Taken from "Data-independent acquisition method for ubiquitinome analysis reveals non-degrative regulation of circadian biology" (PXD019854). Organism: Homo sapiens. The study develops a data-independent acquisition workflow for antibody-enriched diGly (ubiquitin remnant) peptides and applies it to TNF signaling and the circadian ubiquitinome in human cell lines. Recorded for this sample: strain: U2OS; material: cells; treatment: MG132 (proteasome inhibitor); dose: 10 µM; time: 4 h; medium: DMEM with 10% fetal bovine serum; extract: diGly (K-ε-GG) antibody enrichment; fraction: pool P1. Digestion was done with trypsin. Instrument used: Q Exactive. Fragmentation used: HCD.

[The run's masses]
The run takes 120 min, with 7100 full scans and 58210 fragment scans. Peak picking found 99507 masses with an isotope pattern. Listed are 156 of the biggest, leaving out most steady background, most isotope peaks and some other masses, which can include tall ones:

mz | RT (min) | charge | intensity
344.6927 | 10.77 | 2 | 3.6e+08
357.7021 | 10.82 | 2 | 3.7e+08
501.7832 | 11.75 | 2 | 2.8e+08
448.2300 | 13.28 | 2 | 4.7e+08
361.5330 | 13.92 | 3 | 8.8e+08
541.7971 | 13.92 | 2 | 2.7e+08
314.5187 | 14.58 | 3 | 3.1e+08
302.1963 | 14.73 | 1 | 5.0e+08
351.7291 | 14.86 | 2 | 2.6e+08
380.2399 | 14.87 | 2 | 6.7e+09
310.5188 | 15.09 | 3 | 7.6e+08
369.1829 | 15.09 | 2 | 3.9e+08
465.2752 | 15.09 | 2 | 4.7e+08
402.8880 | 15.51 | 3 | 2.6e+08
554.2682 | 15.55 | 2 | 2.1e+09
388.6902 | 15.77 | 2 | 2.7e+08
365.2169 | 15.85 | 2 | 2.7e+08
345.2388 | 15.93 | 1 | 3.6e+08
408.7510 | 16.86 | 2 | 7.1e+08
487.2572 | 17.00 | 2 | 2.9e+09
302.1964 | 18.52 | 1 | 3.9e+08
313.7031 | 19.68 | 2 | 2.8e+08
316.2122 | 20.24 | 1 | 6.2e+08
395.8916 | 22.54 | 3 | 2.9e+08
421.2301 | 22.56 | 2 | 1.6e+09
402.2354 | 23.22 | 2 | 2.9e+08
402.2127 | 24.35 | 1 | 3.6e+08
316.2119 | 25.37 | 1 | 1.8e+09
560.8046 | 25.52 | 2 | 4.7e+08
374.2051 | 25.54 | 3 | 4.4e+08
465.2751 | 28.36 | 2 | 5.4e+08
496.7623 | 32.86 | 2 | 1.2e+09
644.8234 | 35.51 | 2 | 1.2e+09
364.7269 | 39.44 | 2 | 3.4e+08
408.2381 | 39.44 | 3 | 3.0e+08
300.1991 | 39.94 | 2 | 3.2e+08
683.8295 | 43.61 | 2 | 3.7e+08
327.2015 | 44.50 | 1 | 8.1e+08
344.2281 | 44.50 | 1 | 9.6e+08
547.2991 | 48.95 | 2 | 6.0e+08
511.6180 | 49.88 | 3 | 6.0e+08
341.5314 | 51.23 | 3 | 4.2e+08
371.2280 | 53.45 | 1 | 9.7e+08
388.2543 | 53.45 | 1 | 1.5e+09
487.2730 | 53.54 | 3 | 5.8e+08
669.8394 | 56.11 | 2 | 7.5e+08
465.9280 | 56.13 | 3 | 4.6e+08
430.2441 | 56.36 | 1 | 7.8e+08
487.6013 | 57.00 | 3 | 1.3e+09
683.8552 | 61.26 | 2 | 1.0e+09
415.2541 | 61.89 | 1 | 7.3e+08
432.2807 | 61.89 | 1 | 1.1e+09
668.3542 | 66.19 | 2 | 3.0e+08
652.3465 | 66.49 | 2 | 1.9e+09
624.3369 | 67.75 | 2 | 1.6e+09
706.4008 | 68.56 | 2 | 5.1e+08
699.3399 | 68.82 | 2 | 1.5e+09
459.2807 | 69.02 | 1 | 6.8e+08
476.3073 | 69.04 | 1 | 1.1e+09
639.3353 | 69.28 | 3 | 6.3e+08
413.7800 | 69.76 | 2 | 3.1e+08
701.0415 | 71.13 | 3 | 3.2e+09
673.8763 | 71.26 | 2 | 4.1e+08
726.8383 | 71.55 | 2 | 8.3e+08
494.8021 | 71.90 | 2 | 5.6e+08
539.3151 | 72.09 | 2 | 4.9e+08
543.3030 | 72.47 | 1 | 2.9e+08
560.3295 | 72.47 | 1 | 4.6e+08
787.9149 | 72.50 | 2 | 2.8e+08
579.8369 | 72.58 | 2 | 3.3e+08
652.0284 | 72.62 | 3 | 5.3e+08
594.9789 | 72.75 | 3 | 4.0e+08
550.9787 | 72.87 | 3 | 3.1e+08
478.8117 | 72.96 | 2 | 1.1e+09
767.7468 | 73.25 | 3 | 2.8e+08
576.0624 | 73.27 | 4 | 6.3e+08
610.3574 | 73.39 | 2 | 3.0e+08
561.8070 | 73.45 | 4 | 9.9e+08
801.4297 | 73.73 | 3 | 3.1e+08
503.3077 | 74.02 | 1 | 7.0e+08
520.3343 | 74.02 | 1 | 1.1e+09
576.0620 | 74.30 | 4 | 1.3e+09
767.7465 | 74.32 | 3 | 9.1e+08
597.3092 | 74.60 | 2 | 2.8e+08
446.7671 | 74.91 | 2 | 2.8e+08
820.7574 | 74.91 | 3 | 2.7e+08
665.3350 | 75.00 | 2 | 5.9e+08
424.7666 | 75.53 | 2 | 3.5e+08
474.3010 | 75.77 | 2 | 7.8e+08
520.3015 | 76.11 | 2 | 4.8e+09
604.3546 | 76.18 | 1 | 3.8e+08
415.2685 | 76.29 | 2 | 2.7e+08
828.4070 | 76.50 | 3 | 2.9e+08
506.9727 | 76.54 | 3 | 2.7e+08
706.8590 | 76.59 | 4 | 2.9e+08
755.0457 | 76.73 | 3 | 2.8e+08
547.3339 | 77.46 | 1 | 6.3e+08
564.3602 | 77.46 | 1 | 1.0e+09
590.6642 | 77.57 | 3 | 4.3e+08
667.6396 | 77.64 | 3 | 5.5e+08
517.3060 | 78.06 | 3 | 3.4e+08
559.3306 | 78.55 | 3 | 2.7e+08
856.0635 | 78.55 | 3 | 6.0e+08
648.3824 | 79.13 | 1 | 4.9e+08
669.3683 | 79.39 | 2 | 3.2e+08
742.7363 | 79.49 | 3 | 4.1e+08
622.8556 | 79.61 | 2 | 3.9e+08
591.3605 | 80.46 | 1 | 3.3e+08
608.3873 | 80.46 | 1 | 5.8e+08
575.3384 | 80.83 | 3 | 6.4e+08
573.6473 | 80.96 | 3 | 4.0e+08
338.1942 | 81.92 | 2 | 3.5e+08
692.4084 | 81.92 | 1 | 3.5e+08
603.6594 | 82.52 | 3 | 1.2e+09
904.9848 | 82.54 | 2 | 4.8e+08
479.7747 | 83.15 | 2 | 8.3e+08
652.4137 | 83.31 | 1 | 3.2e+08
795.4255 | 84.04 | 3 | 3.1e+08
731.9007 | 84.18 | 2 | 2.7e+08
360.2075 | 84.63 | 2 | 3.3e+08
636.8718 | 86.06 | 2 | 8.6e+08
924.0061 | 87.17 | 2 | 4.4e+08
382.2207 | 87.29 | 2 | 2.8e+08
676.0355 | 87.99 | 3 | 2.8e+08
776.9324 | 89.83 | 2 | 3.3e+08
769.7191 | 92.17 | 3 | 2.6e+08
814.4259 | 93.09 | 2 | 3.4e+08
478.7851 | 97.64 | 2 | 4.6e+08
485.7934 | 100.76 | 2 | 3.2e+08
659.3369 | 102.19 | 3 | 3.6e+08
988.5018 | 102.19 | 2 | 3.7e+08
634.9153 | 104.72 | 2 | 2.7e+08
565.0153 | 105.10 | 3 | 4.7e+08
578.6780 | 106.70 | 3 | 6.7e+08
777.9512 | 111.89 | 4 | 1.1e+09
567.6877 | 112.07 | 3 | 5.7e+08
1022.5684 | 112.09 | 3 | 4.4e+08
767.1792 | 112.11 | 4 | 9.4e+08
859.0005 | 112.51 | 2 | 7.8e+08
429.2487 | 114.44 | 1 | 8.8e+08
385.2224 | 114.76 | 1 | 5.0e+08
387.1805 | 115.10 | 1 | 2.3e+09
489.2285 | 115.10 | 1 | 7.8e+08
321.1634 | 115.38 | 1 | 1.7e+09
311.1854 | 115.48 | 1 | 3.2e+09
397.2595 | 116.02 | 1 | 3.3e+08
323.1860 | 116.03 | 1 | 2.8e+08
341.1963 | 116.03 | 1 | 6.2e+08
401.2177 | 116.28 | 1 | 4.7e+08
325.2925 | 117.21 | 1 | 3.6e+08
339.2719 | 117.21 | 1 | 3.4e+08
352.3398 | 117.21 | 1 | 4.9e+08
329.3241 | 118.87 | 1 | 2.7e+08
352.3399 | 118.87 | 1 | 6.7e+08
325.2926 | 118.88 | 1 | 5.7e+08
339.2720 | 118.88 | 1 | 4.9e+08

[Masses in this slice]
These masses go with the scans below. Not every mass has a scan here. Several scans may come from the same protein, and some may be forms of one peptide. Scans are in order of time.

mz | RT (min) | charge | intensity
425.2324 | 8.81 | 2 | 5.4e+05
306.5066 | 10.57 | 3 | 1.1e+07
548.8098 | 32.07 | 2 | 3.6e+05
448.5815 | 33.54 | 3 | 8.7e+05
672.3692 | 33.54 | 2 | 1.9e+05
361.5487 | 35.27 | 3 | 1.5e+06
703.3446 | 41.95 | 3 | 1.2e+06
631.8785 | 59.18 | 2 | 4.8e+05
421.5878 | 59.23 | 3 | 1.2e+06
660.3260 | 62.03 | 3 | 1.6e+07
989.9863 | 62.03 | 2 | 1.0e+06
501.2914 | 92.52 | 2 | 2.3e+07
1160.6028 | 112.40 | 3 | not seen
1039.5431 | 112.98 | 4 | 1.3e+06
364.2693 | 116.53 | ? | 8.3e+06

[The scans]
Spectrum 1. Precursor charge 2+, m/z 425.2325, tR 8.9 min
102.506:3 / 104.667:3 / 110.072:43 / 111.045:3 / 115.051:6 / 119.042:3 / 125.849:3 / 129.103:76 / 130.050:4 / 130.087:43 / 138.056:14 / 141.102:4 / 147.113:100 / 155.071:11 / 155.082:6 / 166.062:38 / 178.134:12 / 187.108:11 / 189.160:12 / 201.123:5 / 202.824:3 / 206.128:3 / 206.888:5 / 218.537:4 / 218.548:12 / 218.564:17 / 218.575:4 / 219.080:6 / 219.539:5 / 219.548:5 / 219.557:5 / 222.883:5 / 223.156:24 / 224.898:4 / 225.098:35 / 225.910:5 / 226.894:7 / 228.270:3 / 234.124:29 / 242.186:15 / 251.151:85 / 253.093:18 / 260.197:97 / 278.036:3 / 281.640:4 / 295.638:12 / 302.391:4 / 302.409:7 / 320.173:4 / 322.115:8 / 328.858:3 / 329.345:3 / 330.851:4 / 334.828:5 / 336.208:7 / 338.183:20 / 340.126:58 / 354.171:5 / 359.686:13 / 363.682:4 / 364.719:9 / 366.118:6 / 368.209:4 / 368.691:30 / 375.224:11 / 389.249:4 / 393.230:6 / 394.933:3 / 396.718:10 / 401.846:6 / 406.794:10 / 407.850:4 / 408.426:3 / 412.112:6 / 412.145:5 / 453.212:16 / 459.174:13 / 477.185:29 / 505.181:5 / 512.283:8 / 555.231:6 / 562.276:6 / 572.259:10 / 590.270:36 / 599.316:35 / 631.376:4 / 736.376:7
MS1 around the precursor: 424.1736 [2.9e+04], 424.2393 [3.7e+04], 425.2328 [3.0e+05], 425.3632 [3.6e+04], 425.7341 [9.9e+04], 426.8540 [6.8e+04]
Peptide call: LHSHDIK - 99%
Annotated peaks: H immonium (110.07), y1-H2O (129.10), y1-NH3 (130.09), y1 (147.11), a2 (223.16), internal-HS (225.10), y2-H2O (242.19), b2 (251.15), internal-HD (253.09), y2 (260.20), b5²⁺ (295.64), b3-H2O (320.17), internal-SHD-H2O (322.12), b3 (338.18), internal-SHD (340.13), y6-H2O²⁺ (359.69), y6²⁺ (368.69), y3 (375.22), internal-SHDI (453.21), internal-HSHD (477.19), y4 (512.28), a5 (562.28), b5-H2O (572.26), b5 (590.27), y5 (599.32), y6 (736.38)

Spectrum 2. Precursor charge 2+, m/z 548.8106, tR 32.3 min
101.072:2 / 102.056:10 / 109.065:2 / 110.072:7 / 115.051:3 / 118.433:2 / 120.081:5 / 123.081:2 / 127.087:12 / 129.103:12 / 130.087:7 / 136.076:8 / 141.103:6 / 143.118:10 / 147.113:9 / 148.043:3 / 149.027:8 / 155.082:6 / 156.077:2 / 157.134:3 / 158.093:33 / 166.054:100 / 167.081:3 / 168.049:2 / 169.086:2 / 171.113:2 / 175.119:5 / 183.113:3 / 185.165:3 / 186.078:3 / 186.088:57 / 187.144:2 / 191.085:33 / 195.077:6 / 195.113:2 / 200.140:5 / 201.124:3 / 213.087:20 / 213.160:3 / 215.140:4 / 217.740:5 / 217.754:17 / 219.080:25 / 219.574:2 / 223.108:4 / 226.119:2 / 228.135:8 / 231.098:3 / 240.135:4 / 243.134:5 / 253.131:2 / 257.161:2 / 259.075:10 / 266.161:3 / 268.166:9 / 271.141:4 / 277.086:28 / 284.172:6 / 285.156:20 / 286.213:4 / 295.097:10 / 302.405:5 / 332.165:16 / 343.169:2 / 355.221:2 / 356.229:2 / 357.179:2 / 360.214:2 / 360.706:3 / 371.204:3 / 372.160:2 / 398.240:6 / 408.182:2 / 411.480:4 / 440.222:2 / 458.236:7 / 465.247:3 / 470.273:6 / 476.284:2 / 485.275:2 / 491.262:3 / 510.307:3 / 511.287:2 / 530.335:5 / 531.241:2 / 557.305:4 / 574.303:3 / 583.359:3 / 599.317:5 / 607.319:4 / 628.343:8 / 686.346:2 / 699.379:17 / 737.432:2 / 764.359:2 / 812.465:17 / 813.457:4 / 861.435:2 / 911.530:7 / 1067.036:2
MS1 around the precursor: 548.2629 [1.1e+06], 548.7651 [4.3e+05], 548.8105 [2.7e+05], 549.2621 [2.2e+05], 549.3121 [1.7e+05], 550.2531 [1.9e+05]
Peptide call: (cam)-GAVLAAVSSHK - 85%
Annotated peaks: H immonium (110.07), b1 (115.05), y1-H2O (129.10), y1-NH3 (130.09), y1 (147.11), a2 (158.09), b2 (186.09), a3 (257.16), y2-H2O (266.16), y2 (284.17), b3 (285.16), y3 (371.20), b4 (398.24), y4-H2O (440.22), y4 (458.24), y5 (557.31), y6 (628.34), y7 (699.38), y8 (812.47), y9 (911.53)

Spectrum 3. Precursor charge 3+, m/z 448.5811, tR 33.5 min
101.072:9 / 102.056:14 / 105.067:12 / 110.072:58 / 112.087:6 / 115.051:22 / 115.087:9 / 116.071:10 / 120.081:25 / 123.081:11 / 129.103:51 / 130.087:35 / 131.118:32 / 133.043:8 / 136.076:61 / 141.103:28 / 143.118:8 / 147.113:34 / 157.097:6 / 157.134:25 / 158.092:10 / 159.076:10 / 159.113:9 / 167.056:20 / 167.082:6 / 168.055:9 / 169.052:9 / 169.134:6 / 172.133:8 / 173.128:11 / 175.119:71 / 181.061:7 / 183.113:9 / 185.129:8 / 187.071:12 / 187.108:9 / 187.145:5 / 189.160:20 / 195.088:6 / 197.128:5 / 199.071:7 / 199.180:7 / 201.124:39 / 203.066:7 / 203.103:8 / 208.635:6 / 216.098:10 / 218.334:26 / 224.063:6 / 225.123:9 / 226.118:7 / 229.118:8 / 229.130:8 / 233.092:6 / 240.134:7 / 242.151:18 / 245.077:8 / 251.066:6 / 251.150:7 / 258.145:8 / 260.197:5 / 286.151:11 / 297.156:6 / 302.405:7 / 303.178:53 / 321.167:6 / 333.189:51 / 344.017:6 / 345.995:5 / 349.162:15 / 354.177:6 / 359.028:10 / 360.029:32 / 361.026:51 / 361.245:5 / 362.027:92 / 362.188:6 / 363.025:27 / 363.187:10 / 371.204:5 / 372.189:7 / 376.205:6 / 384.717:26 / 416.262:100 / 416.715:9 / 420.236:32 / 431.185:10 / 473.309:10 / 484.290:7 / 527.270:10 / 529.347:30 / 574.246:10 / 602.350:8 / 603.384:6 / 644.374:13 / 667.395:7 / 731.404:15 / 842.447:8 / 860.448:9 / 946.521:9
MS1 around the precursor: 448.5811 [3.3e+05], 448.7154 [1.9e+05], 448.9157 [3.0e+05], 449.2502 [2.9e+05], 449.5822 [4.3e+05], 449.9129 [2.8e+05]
Peptide call: LQK(gg)ESDILQR - 99%
Annotated peaks: Q immonium (101.07), E immonium (102.06), R-NH3 immonium (112.09), y1-NH3 (158.09), y1 (175.12), y3²⁺ (208.64), b2-NH3 (225.12), b2 (242.15), y2-NH3 (286.15), y2 (303.18), y3 (416.26), b3 (484.29), y4 (529.35), internal-K(gg)ESD (574.25), y5 (644.37), y6 (731.40), y7 (860.45)

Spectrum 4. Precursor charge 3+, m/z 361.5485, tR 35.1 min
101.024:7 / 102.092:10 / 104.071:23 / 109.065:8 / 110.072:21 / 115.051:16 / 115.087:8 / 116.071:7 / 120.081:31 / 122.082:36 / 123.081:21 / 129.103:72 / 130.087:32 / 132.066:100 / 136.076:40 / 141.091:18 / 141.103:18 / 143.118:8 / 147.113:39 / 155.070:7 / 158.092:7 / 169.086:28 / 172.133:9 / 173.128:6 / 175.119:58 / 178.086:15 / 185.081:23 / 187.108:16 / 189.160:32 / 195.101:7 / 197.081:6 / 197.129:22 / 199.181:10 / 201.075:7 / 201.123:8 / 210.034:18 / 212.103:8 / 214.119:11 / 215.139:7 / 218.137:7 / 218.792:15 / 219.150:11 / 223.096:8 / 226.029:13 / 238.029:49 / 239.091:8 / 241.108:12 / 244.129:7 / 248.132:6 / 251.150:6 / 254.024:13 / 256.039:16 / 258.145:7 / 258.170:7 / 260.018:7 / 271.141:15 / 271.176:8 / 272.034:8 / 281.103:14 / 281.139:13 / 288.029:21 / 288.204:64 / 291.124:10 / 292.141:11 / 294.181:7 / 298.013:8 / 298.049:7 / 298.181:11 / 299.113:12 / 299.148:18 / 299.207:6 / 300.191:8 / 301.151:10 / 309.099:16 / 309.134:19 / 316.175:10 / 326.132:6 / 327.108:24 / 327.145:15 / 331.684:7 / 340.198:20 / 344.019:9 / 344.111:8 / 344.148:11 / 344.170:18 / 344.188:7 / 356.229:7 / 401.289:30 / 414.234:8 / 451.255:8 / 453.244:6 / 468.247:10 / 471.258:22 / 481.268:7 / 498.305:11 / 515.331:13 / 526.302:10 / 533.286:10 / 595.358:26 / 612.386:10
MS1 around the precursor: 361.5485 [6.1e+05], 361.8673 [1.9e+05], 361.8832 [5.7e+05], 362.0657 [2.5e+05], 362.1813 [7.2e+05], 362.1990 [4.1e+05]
Peptide call: LK(gg)DPNIIR - 99%
Annotated peaks: y1-NH3 (158.09), y1 (175.12), y4²⁺ (258.17), y2-NH3 (271.18), y2 (288.20), y5-NH3²⁺ (298.18), b2 (356.23), y3 (401.29), b3-H2O (453.24), b3 (471.26), y4-NH3 (498.31), y4 (515.33), y5-NH3 (595.36), y5 (612.39)

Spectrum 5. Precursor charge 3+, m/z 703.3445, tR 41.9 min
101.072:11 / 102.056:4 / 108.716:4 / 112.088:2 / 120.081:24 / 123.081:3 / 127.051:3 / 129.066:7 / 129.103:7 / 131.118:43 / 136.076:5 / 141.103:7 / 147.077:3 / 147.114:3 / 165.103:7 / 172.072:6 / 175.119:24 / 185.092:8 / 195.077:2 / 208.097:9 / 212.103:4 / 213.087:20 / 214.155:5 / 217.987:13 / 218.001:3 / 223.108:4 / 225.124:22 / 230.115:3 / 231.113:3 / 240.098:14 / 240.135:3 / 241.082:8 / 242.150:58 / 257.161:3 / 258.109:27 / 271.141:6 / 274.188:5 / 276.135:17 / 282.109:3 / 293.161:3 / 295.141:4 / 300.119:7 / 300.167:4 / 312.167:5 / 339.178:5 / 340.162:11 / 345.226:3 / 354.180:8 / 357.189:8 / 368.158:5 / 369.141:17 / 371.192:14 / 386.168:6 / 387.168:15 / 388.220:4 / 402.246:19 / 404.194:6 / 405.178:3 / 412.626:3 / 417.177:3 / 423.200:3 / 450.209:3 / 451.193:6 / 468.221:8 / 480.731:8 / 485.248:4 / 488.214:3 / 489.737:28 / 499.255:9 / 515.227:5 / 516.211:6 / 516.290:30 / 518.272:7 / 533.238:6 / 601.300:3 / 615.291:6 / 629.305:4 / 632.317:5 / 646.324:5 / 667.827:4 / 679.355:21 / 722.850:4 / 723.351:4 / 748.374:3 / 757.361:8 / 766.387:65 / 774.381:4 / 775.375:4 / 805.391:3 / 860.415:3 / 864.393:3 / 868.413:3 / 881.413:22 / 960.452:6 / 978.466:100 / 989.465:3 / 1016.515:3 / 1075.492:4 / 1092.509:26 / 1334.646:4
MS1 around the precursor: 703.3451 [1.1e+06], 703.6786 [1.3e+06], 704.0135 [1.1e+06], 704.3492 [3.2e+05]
Peptide call: IQEQFQK(gg)NPDSYNGAVR - 99%
Annotated peaks: Q immonium (101.07), E immonium (102.06), R-NH3 immonium (112.09), F immonium (120.08), internal-GA (129.07), Y immonium (136.08), internal-NG (172.07), y1 (175.12), internal-PD-CO (185.09), internal-NP (212.10), internal-PD (213.09), a2 (214.16), b2-NH3 (225.12), internal-QE-CO (230.12), internal-QE-H2O (240.10), b2 (242.15), y2-NH3 (257.16), internal-QE (258.11), y2 (274.19), internal-QF (276.14), internal-PDS-H2O (282.11), internal-PDS (300.12), y3 (345.23), internal-K(gg)N (357.19), internal-QEQ-H2O (368.16), b3 (371.19), internal-QEQ (386.17), internal-EQF-H2O (387.17), y4 (402.25), internal-QFQ (404.19), internal-EQF (405.18), y9-H2O²⁺ (480.73), internal-QK(gg)N (485.25), y9²⁺ (489.74), b4 (499.26), y5 (516.29), internal-FQK(gg) (518.27), internal-QEQF (533.24), internal-FQK(gg)N (632.32), b5 (646.32), y11²⁺ (667.83), y6 (679.36), y12-H2O²⁺ (722.85), y12-H2O²⁺ iso1 (723.35), y7-H2O (748.37), y7 (766.39), b6 (774.38), y13²⁺ (805.39), y14-H2O²⁺ (860.42), y8-NH3 (864.39), y8 (881.41), y9-H2O (960.45), y9 (978.47), y16-NH3²⁺ (989.47), b7 (1016.52), y10-NH3 (1075.49), y10 (1092.51), y11 (1334.65)

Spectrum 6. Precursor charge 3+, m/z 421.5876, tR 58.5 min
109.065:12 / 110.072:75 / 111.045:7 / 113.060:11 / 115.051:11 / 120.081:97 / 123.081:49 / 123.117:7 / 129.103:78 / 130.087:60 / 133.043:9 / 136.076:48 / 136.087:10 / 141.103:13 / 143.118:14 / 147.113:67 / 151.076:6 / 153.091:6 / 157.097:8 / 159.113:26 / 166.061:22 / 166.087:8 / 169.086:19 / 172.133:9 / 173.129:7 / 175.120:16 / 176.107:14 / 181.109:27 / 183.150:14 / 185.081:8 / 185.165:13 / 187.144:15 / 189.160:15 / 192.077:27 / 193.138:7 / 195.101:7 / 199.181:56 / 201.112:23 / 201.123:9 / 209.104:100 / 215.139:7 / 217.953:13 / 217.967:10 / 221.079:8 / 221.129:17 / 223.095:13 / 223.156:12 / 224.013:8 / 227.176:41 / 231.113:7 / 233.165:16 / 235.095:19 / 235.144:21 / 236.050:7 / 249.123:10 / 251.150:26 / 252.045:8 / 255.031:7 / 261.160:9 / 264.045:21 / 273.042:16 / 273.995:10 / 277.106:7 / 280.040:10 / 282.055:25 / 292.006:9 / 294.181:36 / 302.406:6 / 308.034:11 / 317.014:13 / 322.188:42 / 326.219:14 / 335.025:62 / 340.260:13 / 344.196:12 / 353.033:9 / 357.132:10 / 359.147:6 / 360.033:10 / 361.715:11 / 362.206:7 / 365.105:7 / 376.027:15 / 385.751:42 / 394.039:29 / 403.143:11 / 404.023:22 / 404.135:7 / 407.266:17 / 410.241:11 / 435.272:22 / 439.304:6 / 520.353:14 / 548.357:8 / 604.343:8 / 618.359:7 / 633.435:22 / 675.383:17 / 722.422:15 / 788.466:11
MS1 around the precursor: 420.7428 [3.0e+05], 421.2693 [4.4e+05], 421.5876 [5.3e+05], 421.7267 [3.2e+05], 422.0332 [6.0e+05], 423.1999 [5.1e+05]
Peptide call: ILFTLAK(gg)QSK - 99%
Annotated peaks: F immonium (120.08), y1-H2O (129.10), y1-NH3 (130.09), y1 (147.11), a2 (199.18), b2 (227.18), y3-H2O (344.20), y3 (362.21), y4 (604.34), y5 (675.38), y6 (788.47)
Probable second peptide in the scan: AHLILFK, charge 2, m/z 421.27; its peaks: b2 (209.10), y2 (294.18), b3 (322.19), y3 (407.27), b4 (435.27), y4 (520.35), b5 (548.36), y5 (633.44)

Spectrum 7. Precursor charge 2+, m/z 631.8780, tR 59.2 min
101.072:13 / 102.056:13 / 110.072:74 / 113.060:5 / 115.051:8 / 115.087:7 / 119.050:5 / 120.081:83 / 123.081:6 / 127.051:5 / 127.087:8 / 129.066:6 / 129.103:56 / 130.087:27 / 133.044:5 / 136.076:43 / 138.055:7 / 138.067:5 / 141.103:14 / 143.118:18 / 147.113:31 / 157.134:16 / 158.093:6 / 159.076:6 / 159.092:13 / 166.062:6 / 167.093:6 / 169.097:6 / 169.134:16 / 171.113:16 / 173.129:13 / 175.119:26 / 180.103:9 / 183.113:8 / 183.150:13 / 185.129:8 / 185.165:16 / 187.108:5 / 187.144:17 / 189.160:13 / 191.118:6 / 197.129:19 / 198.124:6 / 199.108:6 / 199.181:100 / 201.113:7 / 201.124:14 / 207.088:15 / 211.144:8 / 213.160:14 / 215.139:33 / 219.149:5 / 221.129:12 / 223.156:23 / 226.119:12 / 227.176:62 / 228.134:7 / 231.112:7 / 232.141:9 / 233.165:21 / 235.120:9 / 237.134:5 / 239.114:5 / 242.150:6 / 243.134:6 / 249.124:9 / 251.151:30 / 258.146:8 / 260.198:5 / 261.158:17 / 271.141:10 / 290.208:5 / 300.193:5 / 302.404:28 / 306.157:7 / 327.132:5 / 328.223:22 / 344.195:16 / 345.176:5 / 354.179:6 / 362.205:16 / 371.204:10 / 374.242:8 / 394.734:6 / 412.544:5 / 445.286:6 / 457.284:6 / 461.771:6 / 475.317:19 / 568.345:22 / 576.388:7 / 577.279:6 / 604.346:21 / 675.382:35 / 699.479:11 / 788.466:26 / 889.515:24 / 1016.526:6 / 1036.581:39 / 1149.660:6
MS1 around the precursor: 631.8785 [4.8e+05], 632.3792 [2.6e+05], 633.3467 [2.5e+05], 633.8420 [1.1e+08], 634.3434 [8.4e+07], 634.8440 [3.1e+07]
The same neutral mass as scan 6, at another charge. The peaks in common include scan 6's b2, y1, y3, y4, y5 and y6.
Peptide call: ILFTLAK(gg)QSK - 99%
Annotated peaks: Q immonium (101.07), F immonium (120.08), y1-H2O (129.10), y1-NH3 (130.09), y1 (147.11), a2 (199.18), b2 (227.18), y3-H2O (344.20), y3-NH3 (345.18), y3 (362.21), b3 (374.24), y6²⁺ (394.73), b4-H2O (457.28), y4 (604.35), y5 (675.38), y6 (788.47), y7 (889.52), y8 (1036.58), y9 (1149.66)

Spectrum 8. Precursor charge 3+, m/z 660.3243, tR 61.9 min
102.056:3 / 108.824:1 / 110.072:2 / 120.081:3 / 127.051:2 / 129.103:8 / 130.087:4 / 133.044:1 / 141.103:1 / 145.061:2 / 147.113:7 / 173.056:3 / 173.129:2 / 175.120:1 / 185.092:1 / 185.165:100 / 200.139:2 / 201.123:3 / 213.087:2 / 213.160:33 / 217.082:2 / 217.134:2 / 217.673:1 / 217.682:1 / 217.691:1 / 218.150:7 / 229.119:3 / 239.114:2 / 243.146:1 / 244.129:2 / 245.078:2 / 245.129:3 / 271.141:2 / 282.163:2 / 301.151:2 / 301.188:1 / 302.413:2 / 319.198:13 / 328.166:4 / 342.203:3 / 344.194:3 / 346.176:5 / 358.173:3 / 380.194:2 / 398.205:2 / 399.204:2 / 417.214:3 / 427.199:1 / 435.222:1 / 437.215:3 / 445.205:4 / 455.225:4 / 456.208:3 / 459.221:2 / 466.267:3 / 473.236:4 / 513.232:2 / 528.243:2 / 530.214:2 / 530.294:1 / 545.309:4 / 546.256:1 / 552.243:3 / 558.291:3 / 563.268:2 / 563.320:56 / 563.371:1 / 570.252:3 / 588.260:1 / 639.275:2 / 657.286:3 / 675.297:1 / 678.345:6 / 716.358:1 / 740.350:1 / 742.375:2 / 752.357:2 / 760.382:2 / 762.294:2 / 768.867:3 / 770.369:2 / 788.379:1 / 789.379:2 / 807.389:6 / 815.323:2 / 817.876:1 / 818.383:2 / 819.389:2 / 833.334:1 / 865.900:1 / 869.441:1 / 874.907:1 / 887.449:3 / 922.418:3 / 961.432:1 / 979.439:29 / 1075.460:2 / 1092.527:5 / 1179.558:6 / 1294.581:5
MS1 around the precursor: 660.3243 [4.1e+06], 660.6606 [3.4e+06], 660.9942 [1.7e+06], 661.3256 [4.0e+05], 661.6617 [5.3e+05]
Peptide call: LVETK(gg)DSIGDEDPFTAK - 99%
Annotated peaks: E immonium (102.06), F immonium (120.08), y1-H2O (129.10), y1-NH3 (130.09), internal-GD-CO (145.06), y1 (147.11), internal-GD (173.06), internal-DP-CO (185.09), a2 (185.17), y2-H2O (200.14), y2-NH3 (201.12), internal-DP (213.09), b2 (213.16), internal-DE-CO (217.08), internal-PF-CO (217.13), y2 (218.15), internal-VE (229.12), internal-DE (245.08), internal-PF (245.13), y5²⁺ (282.16), y3-H2O (301.19), y3 (319.20), internal-PFT-H2O (328.17), b3 (342.20), internal-TK(gg) (344.19), internal-PFT (346.18), internal-K(gg)D (358.17), internal-PFTA (417.21), b7-H2O²⁺ (435.22), internal-K(gg)DS (445.21), internal-ETK(gg)-H2O (455.23), internal-TK(gg)D (459.22), y4 (466.27), internal-ETK(gg) (473.24), y5-H2O (545.31), internal-TK(gg)DS (546.26), internal-K(gg)DSI (558.29), y5 (563.32), internal-ETK(gg)D (588.26), y6 (678.35), y13²⁺ (768.87), y7-H2O (789.38), y7 (807.39), y14²⁺ (819.39), b7-H2O (869.44), y15-H2O²⁺ (874.91), b7 (887.45), y8 (922.42), y9-H2O (961.43), y9 (979.44), y10 (1092.53), y11 (1179.56), y12 (1294.58)

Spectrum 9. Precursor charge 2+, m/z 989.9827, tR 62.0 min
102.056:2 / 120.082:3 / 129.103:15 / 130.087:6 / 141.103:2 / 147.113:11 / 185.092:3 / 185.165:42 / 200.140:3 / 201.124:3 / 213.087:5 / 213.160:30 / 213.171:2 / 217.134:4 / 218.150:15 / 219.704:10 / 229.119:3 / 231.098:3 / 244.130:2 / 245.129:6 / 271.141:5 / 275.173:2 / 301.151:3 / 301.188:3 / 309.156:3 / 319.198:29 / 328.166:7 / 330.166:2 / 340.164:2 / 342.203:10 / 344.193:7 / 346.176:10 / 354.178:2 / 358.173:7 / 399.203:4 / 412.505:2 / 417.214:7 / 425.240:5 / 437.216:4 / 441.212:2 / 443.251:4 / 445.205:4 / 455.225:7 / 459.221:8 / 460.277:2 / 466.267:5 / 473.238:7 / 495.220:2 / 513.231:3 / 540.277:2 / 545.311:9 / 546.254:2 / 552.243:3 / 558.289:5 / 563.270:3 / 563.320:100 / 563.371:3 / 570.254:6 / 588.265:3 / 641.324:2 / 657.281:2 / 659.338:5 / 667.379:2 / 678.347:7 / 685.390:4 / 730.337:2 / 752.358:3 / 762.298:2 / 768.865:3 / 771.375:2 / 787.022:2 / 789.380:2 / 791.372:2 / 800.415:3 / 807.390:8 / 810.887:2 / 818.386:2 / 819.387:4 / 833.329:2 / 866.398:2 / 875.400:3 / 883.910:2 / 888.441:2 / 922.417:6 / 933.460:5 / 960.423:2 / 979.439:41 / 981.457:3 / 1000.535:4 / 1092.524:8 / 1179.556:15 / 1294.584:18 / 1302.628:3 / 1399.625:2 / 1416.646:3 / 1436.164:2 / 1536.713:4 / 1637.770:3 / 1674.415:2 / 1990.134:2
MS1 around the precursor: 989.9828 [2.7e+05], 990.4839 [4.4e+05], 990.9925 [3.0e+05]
Same neutral mass as scan 8, at another charge and at about the same time. The peaks in common include scan 8's y7, y8, y9, y10, y11, y12, y13²⁺ and y14²⁺.
Peptide call: LVETK(gg)DSIGDEDPFTAK - 99%
Annotated peaks: E immonium (102.06), F immonium (120.08), y1-H2O (129.10), y1-NH3 (130.09), y1 (147.11), internal-DP-CO (185.09), a2 (185.17), y2-H2O (200.14), y2-NH3 (201.12), internal-DP (213.09), b2 (213.16), internal-PF-CO (217.13), y2 (218.15), internal-VE (229.12), internal-ET (231.10), internal-PF (245.13), y3-H2O (301.19), y3 (319.20), internal-PFT-H2O (328.17), internal-VET (330.17), b3 (342.20), internal-TK(gg) (344.19), internal-PFT (346.18), internal-K(gg)D (358.17), internal-PFTA (417.21), b4-H2O (425.24), internal-TK(gg)D-H2O (441.21), b4 (443.25), internal-K(gg)DS (445.21), internal-ETK(gg)-H2O (455.23), internal-TK(gg)D (459.22), y4 (466.27), internal-ETK(gg) (473.24), y5-H2O (545.31), internal-TK(gg)DS (546.25), internal-K(gg)DSI (558.29), y5 (563.32), internal-ETK(gg)D (588.27), b5-H2O (667.38), y6 (678.35), b5 (685.39), y13²⁺ (768.87), y7-H2O (789.38), b6 (800.42), y7 (807.39), y14²⁺ (819.39), y15-NH3²⁺ (875.40), y15²⁺ (883.91), y8 (922.42), y9 (979.44), b8 (1000.54), y10 (1092.52), y11 (1179.56), y12 (1294.58), b12-NH3 (1399.63), b12 (1416.65), y13 (1536.71), y14 (1637.77)

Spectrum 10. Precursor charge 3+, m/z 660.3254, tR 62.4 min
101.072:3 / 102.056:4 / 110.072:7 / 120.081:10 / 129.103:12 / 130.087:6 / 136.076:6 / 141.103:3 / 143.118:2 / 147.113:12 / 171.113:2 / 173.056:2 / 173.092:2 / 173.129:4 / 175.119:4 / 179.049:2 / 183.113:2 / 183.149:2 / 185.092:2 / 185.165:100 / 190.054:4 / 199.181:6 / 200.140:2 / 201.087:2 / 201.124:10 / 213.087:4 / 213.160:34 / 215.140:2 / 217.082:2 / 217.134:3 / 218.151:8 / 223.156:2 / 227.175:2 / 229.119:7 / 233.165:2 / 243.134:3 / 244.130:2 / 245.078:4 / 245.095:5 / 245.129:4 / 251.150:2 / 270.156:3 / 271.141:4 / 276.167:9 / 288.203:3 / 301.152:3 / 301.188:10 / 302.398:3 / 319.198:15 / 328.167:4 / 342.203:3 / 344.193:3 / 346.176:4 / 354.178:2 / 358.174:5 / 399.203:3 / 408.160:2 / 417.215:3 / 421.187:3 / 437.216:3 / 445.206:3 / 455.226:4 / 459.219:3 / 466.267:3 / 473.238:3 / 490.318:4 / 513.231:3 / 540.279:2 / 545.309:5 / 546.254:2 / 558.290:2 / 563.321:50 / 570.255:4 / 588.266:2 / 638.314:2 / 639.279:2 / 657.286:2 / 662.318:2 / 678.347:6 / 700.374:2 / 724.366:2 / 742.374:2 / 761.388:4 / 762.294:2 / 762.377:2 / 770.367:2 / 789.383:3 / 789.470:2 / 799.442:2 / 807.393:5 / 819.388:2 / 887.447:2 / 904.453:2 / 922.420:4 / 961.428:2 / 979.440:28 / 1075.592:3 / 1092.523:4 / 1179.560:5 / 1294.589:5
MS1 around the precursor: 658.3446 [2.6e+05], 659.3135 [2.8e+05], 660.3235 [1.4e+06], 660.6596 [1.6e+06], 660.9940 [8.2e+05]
Same precursor as scan 8. Recurring here: that scan's y6, y7, y8, y9, y10, y11, y12 and y14²⁺.
Peptide call: LVETK(gg)DSIGDEDPFTAK - 99%
Annotated peaks: E immonium (102.06), F immonium (120.08), y1-H2O (129.10), y1-NH3 (130.09), internal-IG-CO (143.12), y1 (147.11), internal-IG (171.11), internal-GD (173.06), internal-TA (173.09), internal-DP-CO (185.09), a2 (185.17), y2-H2O (200.14), y2-NH3 (201.12), internal-DP (213.09), b2 (213.16), internal-DE-CO (217.08), internal-PF-CO (217.13), y2 (218.15), internal-VE (229.12), internal-DE (245.08), internal-PF (245.13), y3-H2O (301.19), y3 (319.20), internal-PFT-H2O (328.17), b3 (342.20), internal-TK(gg) (344.19), internal-PFT (346.18), internal-K(gg)D (358.17), internal-PFTA (417.22), internal-K(gg)DS (445.21), internal-ETK(gg)-H2O (455.23), internal-TK(gg)D (459.22), y4 (466.27), internal-ETK(gg) (473.24), y5-H2O (545.31), internal-TK(gg)DS (546.25), internal-K(gg)DSI (558.29), y5 (563.32), internal-ETK(gg)D (588.27), y12-NH3²⁺ (639.28), y6 (678.35), y7-H2O (789.38), y7 (807.39), y14²⁺ (819.39), b7 (887.45), y8 (922.42), y9-H2O (961.43), y9 (979.44), y10 (1092.52), y11 (1179.56), y12 (1294.59)

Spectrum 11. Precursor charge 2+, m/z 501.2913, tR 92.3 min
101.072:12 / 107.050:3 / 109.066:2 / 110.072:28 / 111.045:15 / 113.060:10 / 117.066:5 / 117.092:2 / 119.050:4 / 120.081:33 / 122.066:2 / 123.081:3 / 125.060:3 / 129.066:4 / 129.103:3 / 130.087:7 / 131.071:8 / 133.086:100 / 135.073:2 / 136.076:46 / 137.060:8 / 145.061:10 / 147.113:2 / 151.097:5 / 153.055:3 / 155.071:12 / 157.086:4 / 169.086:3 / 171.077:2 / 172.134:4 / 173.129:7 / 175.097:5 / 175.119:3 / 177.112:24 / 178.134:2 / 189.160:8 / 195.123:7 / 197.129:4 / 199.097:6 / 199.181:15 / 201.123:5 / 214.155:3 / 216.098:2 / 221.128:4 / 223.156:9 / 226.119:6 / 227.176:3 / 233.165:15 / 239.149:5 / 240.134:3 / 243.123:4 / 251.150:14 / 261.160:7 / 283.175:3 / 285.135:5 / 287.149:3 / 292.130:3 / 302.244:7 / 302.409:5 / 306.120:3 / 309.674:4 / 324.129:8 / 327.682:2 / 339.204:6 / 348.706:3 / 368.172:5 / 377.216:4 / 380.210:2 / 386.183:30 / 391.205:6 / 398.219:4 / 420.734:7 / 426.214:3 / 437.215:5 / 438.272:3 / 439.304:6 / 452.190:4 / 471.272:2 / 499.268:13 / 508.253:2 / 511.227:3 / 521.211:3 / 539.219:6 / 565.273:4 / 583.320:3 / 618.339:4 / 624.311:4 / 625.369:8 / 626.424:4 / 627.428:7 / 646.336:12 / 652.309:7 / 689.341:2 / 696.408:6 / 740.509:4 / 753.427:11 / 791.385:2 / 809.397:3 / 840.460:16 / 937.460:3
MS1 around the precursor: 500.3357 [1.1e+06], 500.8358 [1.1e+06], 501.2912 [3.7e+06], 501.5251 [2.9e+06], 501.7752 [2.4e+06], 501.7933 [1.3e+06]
Peptide call: none found

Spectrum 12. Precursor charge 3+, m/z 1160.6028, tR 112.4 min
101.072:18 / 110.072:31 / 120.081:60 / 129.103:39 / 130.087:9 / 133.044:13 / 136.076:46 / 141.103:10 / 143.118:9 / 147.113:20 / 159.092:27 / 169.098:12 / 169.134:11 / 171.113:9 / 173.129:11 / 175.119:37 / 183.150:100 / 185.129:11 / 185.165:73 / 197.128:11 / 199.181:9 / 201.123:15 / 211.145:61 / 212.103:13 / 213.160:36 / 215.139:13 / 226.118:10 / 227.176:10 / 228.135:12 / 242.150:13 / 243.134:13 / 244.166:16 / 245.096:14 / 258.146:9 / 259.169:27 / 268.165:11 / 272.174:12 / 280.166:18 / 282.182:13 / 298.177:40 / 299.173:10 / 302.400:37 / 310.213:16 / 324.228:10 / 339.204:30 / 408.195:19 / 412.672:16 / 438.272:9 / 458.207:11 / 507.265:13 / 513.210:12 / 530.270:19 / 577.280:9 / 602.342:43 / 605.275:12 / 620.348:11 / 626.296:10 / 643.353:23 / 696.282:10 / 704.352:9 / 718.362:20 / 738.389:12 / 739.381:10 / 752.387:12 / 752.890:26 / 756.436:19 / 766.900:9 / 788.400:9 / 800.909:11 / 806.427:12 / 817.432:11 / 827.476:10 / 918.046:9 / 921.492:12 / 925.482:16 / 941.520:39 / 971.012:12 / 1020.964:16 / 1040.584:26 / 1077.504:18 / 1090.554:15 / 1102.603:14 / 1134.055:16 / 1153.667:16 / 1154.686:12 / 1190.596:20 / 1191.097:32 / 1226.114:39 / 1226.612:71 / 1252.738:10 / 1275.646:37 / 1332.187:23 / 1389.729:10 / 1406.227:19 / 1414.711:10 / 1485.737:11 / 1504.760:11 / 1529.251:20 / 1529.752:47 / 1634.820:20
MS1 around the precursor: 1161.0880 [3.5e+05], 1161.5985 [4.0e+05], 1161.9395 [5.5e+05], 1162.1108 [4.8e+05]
Peptide call: VLPLSC(cam)FLVALIIWC(cam)YLREESEADQWLR - 99%
Annotated peaks: Q immonium (101.07), F immonium (120.08), C(cam) immonium (133.04), Y immonium (136.08), W immonium (159.09), y1 (175.12), a2 (185.17), b2 (213.16), internal-PLS-H2O (280.17), internal-PLS (298.18), b3 (310.21), internal-LPL (324.23), internal-PLSC(cam) (458.21), y4 (602.34), internal-PLSC(cam)F (605.28), internal-PLSC(cam)FL (718.36), y6 (788.40), b7 (817.43), y15²⁺ (1020.96), y16²⁺ (1077.50), y17²⁺ (1134.06), y18²⁺ (1190.60), y18²⁺ iso1 (1191.10), y19²⁺ (1226.11), y19²⁺ iso1 (1226.61), y20²⁺ (1275.65), y21²⁺ (1332.19), y23²⁺ (1485.74), y24²⁺ (1529.25), y24²⁺ iso1 (1529.75)

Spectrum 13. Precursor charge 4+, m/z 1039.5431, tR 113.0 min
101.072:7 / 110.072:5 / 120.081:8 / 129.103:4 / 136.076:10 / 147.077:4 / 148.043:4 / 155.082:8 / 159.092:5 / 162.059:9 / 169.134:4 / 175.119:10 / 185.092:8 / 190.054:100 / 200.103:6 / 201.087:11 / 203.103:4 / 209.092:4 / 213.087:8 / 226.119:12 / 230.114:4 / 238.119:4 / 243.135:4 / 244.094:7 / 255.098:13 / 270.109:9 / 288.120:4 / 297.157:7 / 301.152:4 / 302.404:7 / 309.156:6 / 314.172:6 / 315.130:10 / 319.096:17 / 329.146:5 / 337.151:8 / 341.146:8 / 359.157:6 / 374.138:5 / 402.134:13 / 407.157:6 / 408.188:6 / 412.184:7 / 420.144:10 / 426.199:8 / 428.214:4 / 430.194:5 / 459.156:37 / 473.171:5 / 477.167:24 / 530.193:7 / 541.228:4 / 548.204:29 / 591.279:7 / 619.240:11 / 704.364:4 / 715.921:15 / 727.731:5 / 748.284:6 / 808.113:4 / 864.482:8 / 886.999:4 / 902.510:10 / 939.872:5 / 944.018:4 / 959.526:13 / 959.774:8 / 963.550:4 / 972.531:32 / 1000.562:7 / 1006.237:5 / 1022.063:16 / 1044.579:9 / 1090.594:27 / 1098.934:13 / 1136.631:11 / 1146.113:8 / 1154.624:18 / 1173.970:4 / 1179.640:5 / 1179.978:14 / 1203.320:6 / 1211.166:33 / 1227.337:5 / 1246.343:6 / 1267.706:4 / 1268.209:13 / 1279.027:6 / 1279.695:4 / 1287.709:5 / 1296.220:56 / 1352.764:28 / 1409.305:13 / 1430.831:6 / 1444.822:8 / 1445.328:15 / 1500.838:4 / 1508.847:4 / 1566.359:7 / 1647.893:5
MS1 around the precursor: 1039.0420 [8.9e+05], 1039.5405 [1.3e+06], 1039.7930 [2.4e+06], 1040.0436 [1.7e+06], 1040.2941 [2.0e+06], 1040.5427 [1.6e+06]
Peptide call: (ac)-M(ox)ETGAAELYDQALLGILQHVGNVQDFLRVLFGFLYR - 99%
Annotated peaks: Q immonium (101.07), H immonium (110.07), F immonium (120.08), Y immonium (136.08), a1 (162.06), y1 (175.12), b1 (190.05), internal-QA (200.10), internal-AE (201.09), internal-TGA (230.11), internal-EL (243.14), internal-DQ (244.09), b2-CH4SO (255.10), internal-ETG-H2O (270.11), internal-ETG (288.12), internal-TGAA (301.15), internal-AEL (314.17), internal-DQA (315.13), b2 (319.10), internal-GAAE (329.15), internal-ETGA (359.16), b3-H2O (402.13), internal-YDQ (407.16), b3 (420.14), internal-DQAL (428.21), b4-H2O (459.16), b4 (477.17), b5-H2O (530.19), b5 (548.20), b6 (619.24), y11²⁺ (715.92), b7 (748.28), y22³⁺ (864.48), y14²⁺ (887.00), y24³⁺ (939.87), y15²⁺ (944.02), y25³⁺ (963.55), y16²⁺ (972.53), y26³⁺ (1006.24), y17²⁺ (1022.06), y27³⁺ (1044.58), y18²⁺ (1090.59), y28³⁺ (1098.93), y29³⁺ (1136.63), y19-NH3²⁺ (1146.11), y19²⁺ (1154.62), y30³⁺ (1179.64), y30³⁺ iso1 (1179.98), y31³⁺ (1203.32), y20²⁺ (1211.17), y21²⁺ (1267.71), y21²⁺ iso1 (1268.21), y34³⁺ (1279.70), y22-NH3²⁺ (1287.71), y22²⁺ (1296.22), y23²⁺ (1352.76), y24²⁺ (1409.31), y11 (1430.83), y25²⁺ (1444.82), y25²⁺ iso1 (1445.33), y26²⁺ (1508.85), y27²⁺ (1566.36), y28²⁺ (1647.89)

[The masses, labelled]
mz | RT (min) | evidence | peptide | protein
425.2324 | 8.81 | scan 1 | LHSHDIK | SDF2L1
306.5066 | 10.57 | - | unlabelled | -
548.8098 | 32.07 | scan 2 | (cam)-GAVLAAVSSHK | CASK
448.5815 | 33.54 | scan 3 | LQK(gg)ESDILQR | CASK
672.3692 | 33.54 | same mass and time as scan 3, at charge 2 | LQK(gg)ESDILQR | CASK
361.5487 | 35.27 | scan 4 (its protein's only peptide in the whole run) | LK(gg)DPNIIR | DDR1 (rests on one peptide)
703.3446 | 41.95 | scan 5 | IQEQFQK(gg)NPDSYNGAVR | NUDCD3
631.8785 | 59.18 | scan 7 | ILFTLAK(gg)QSK | IFT122
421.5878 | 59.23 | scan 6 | ILFTLAK(gg)QSK | IFT122
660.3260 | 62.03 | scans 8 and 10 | LVETK(gg)DSIGDEDPFTAK | IFT122
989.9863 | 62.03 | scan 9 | LVETK(gg)DSIGDEDPFTAK | IFT122
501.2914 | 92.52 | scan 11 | unlabelled | -
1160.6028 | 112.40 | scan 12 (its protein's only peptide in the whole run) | VLPLSC(cam)FLVALIIWC(cam)YLREESEADQWLR | UQCC4 (rests on one peptide)
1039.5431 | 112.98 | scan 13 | (ac)-M(ox)ETGAAELYDQALLGILQHVGNVQDFLRVLFGFLYR | NUDCD3
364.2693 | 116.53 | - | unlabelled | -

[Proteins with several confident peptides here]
- Scans 2 and 3: 2 peptides of Peripheral plasma membrane protein CASK (CASK, O14936). These scans cover residues 306-316 and 875-884 of its 926 residues.
- Scans 5 and 13: 2 peptides of NudC domain-containing protein 3 (NUDCD3, Q8IVD9). These scans cover residues 1-36 and 171-187 of its 361 residues.
- Scans 6, 7, 8, 9 and 10: 2 peptides of Intraflagellar transport protein 122 homolog (IFT122, Q9HBG6). These scans cover residues 998-1007 and 1137-1153 of its 1241 residues.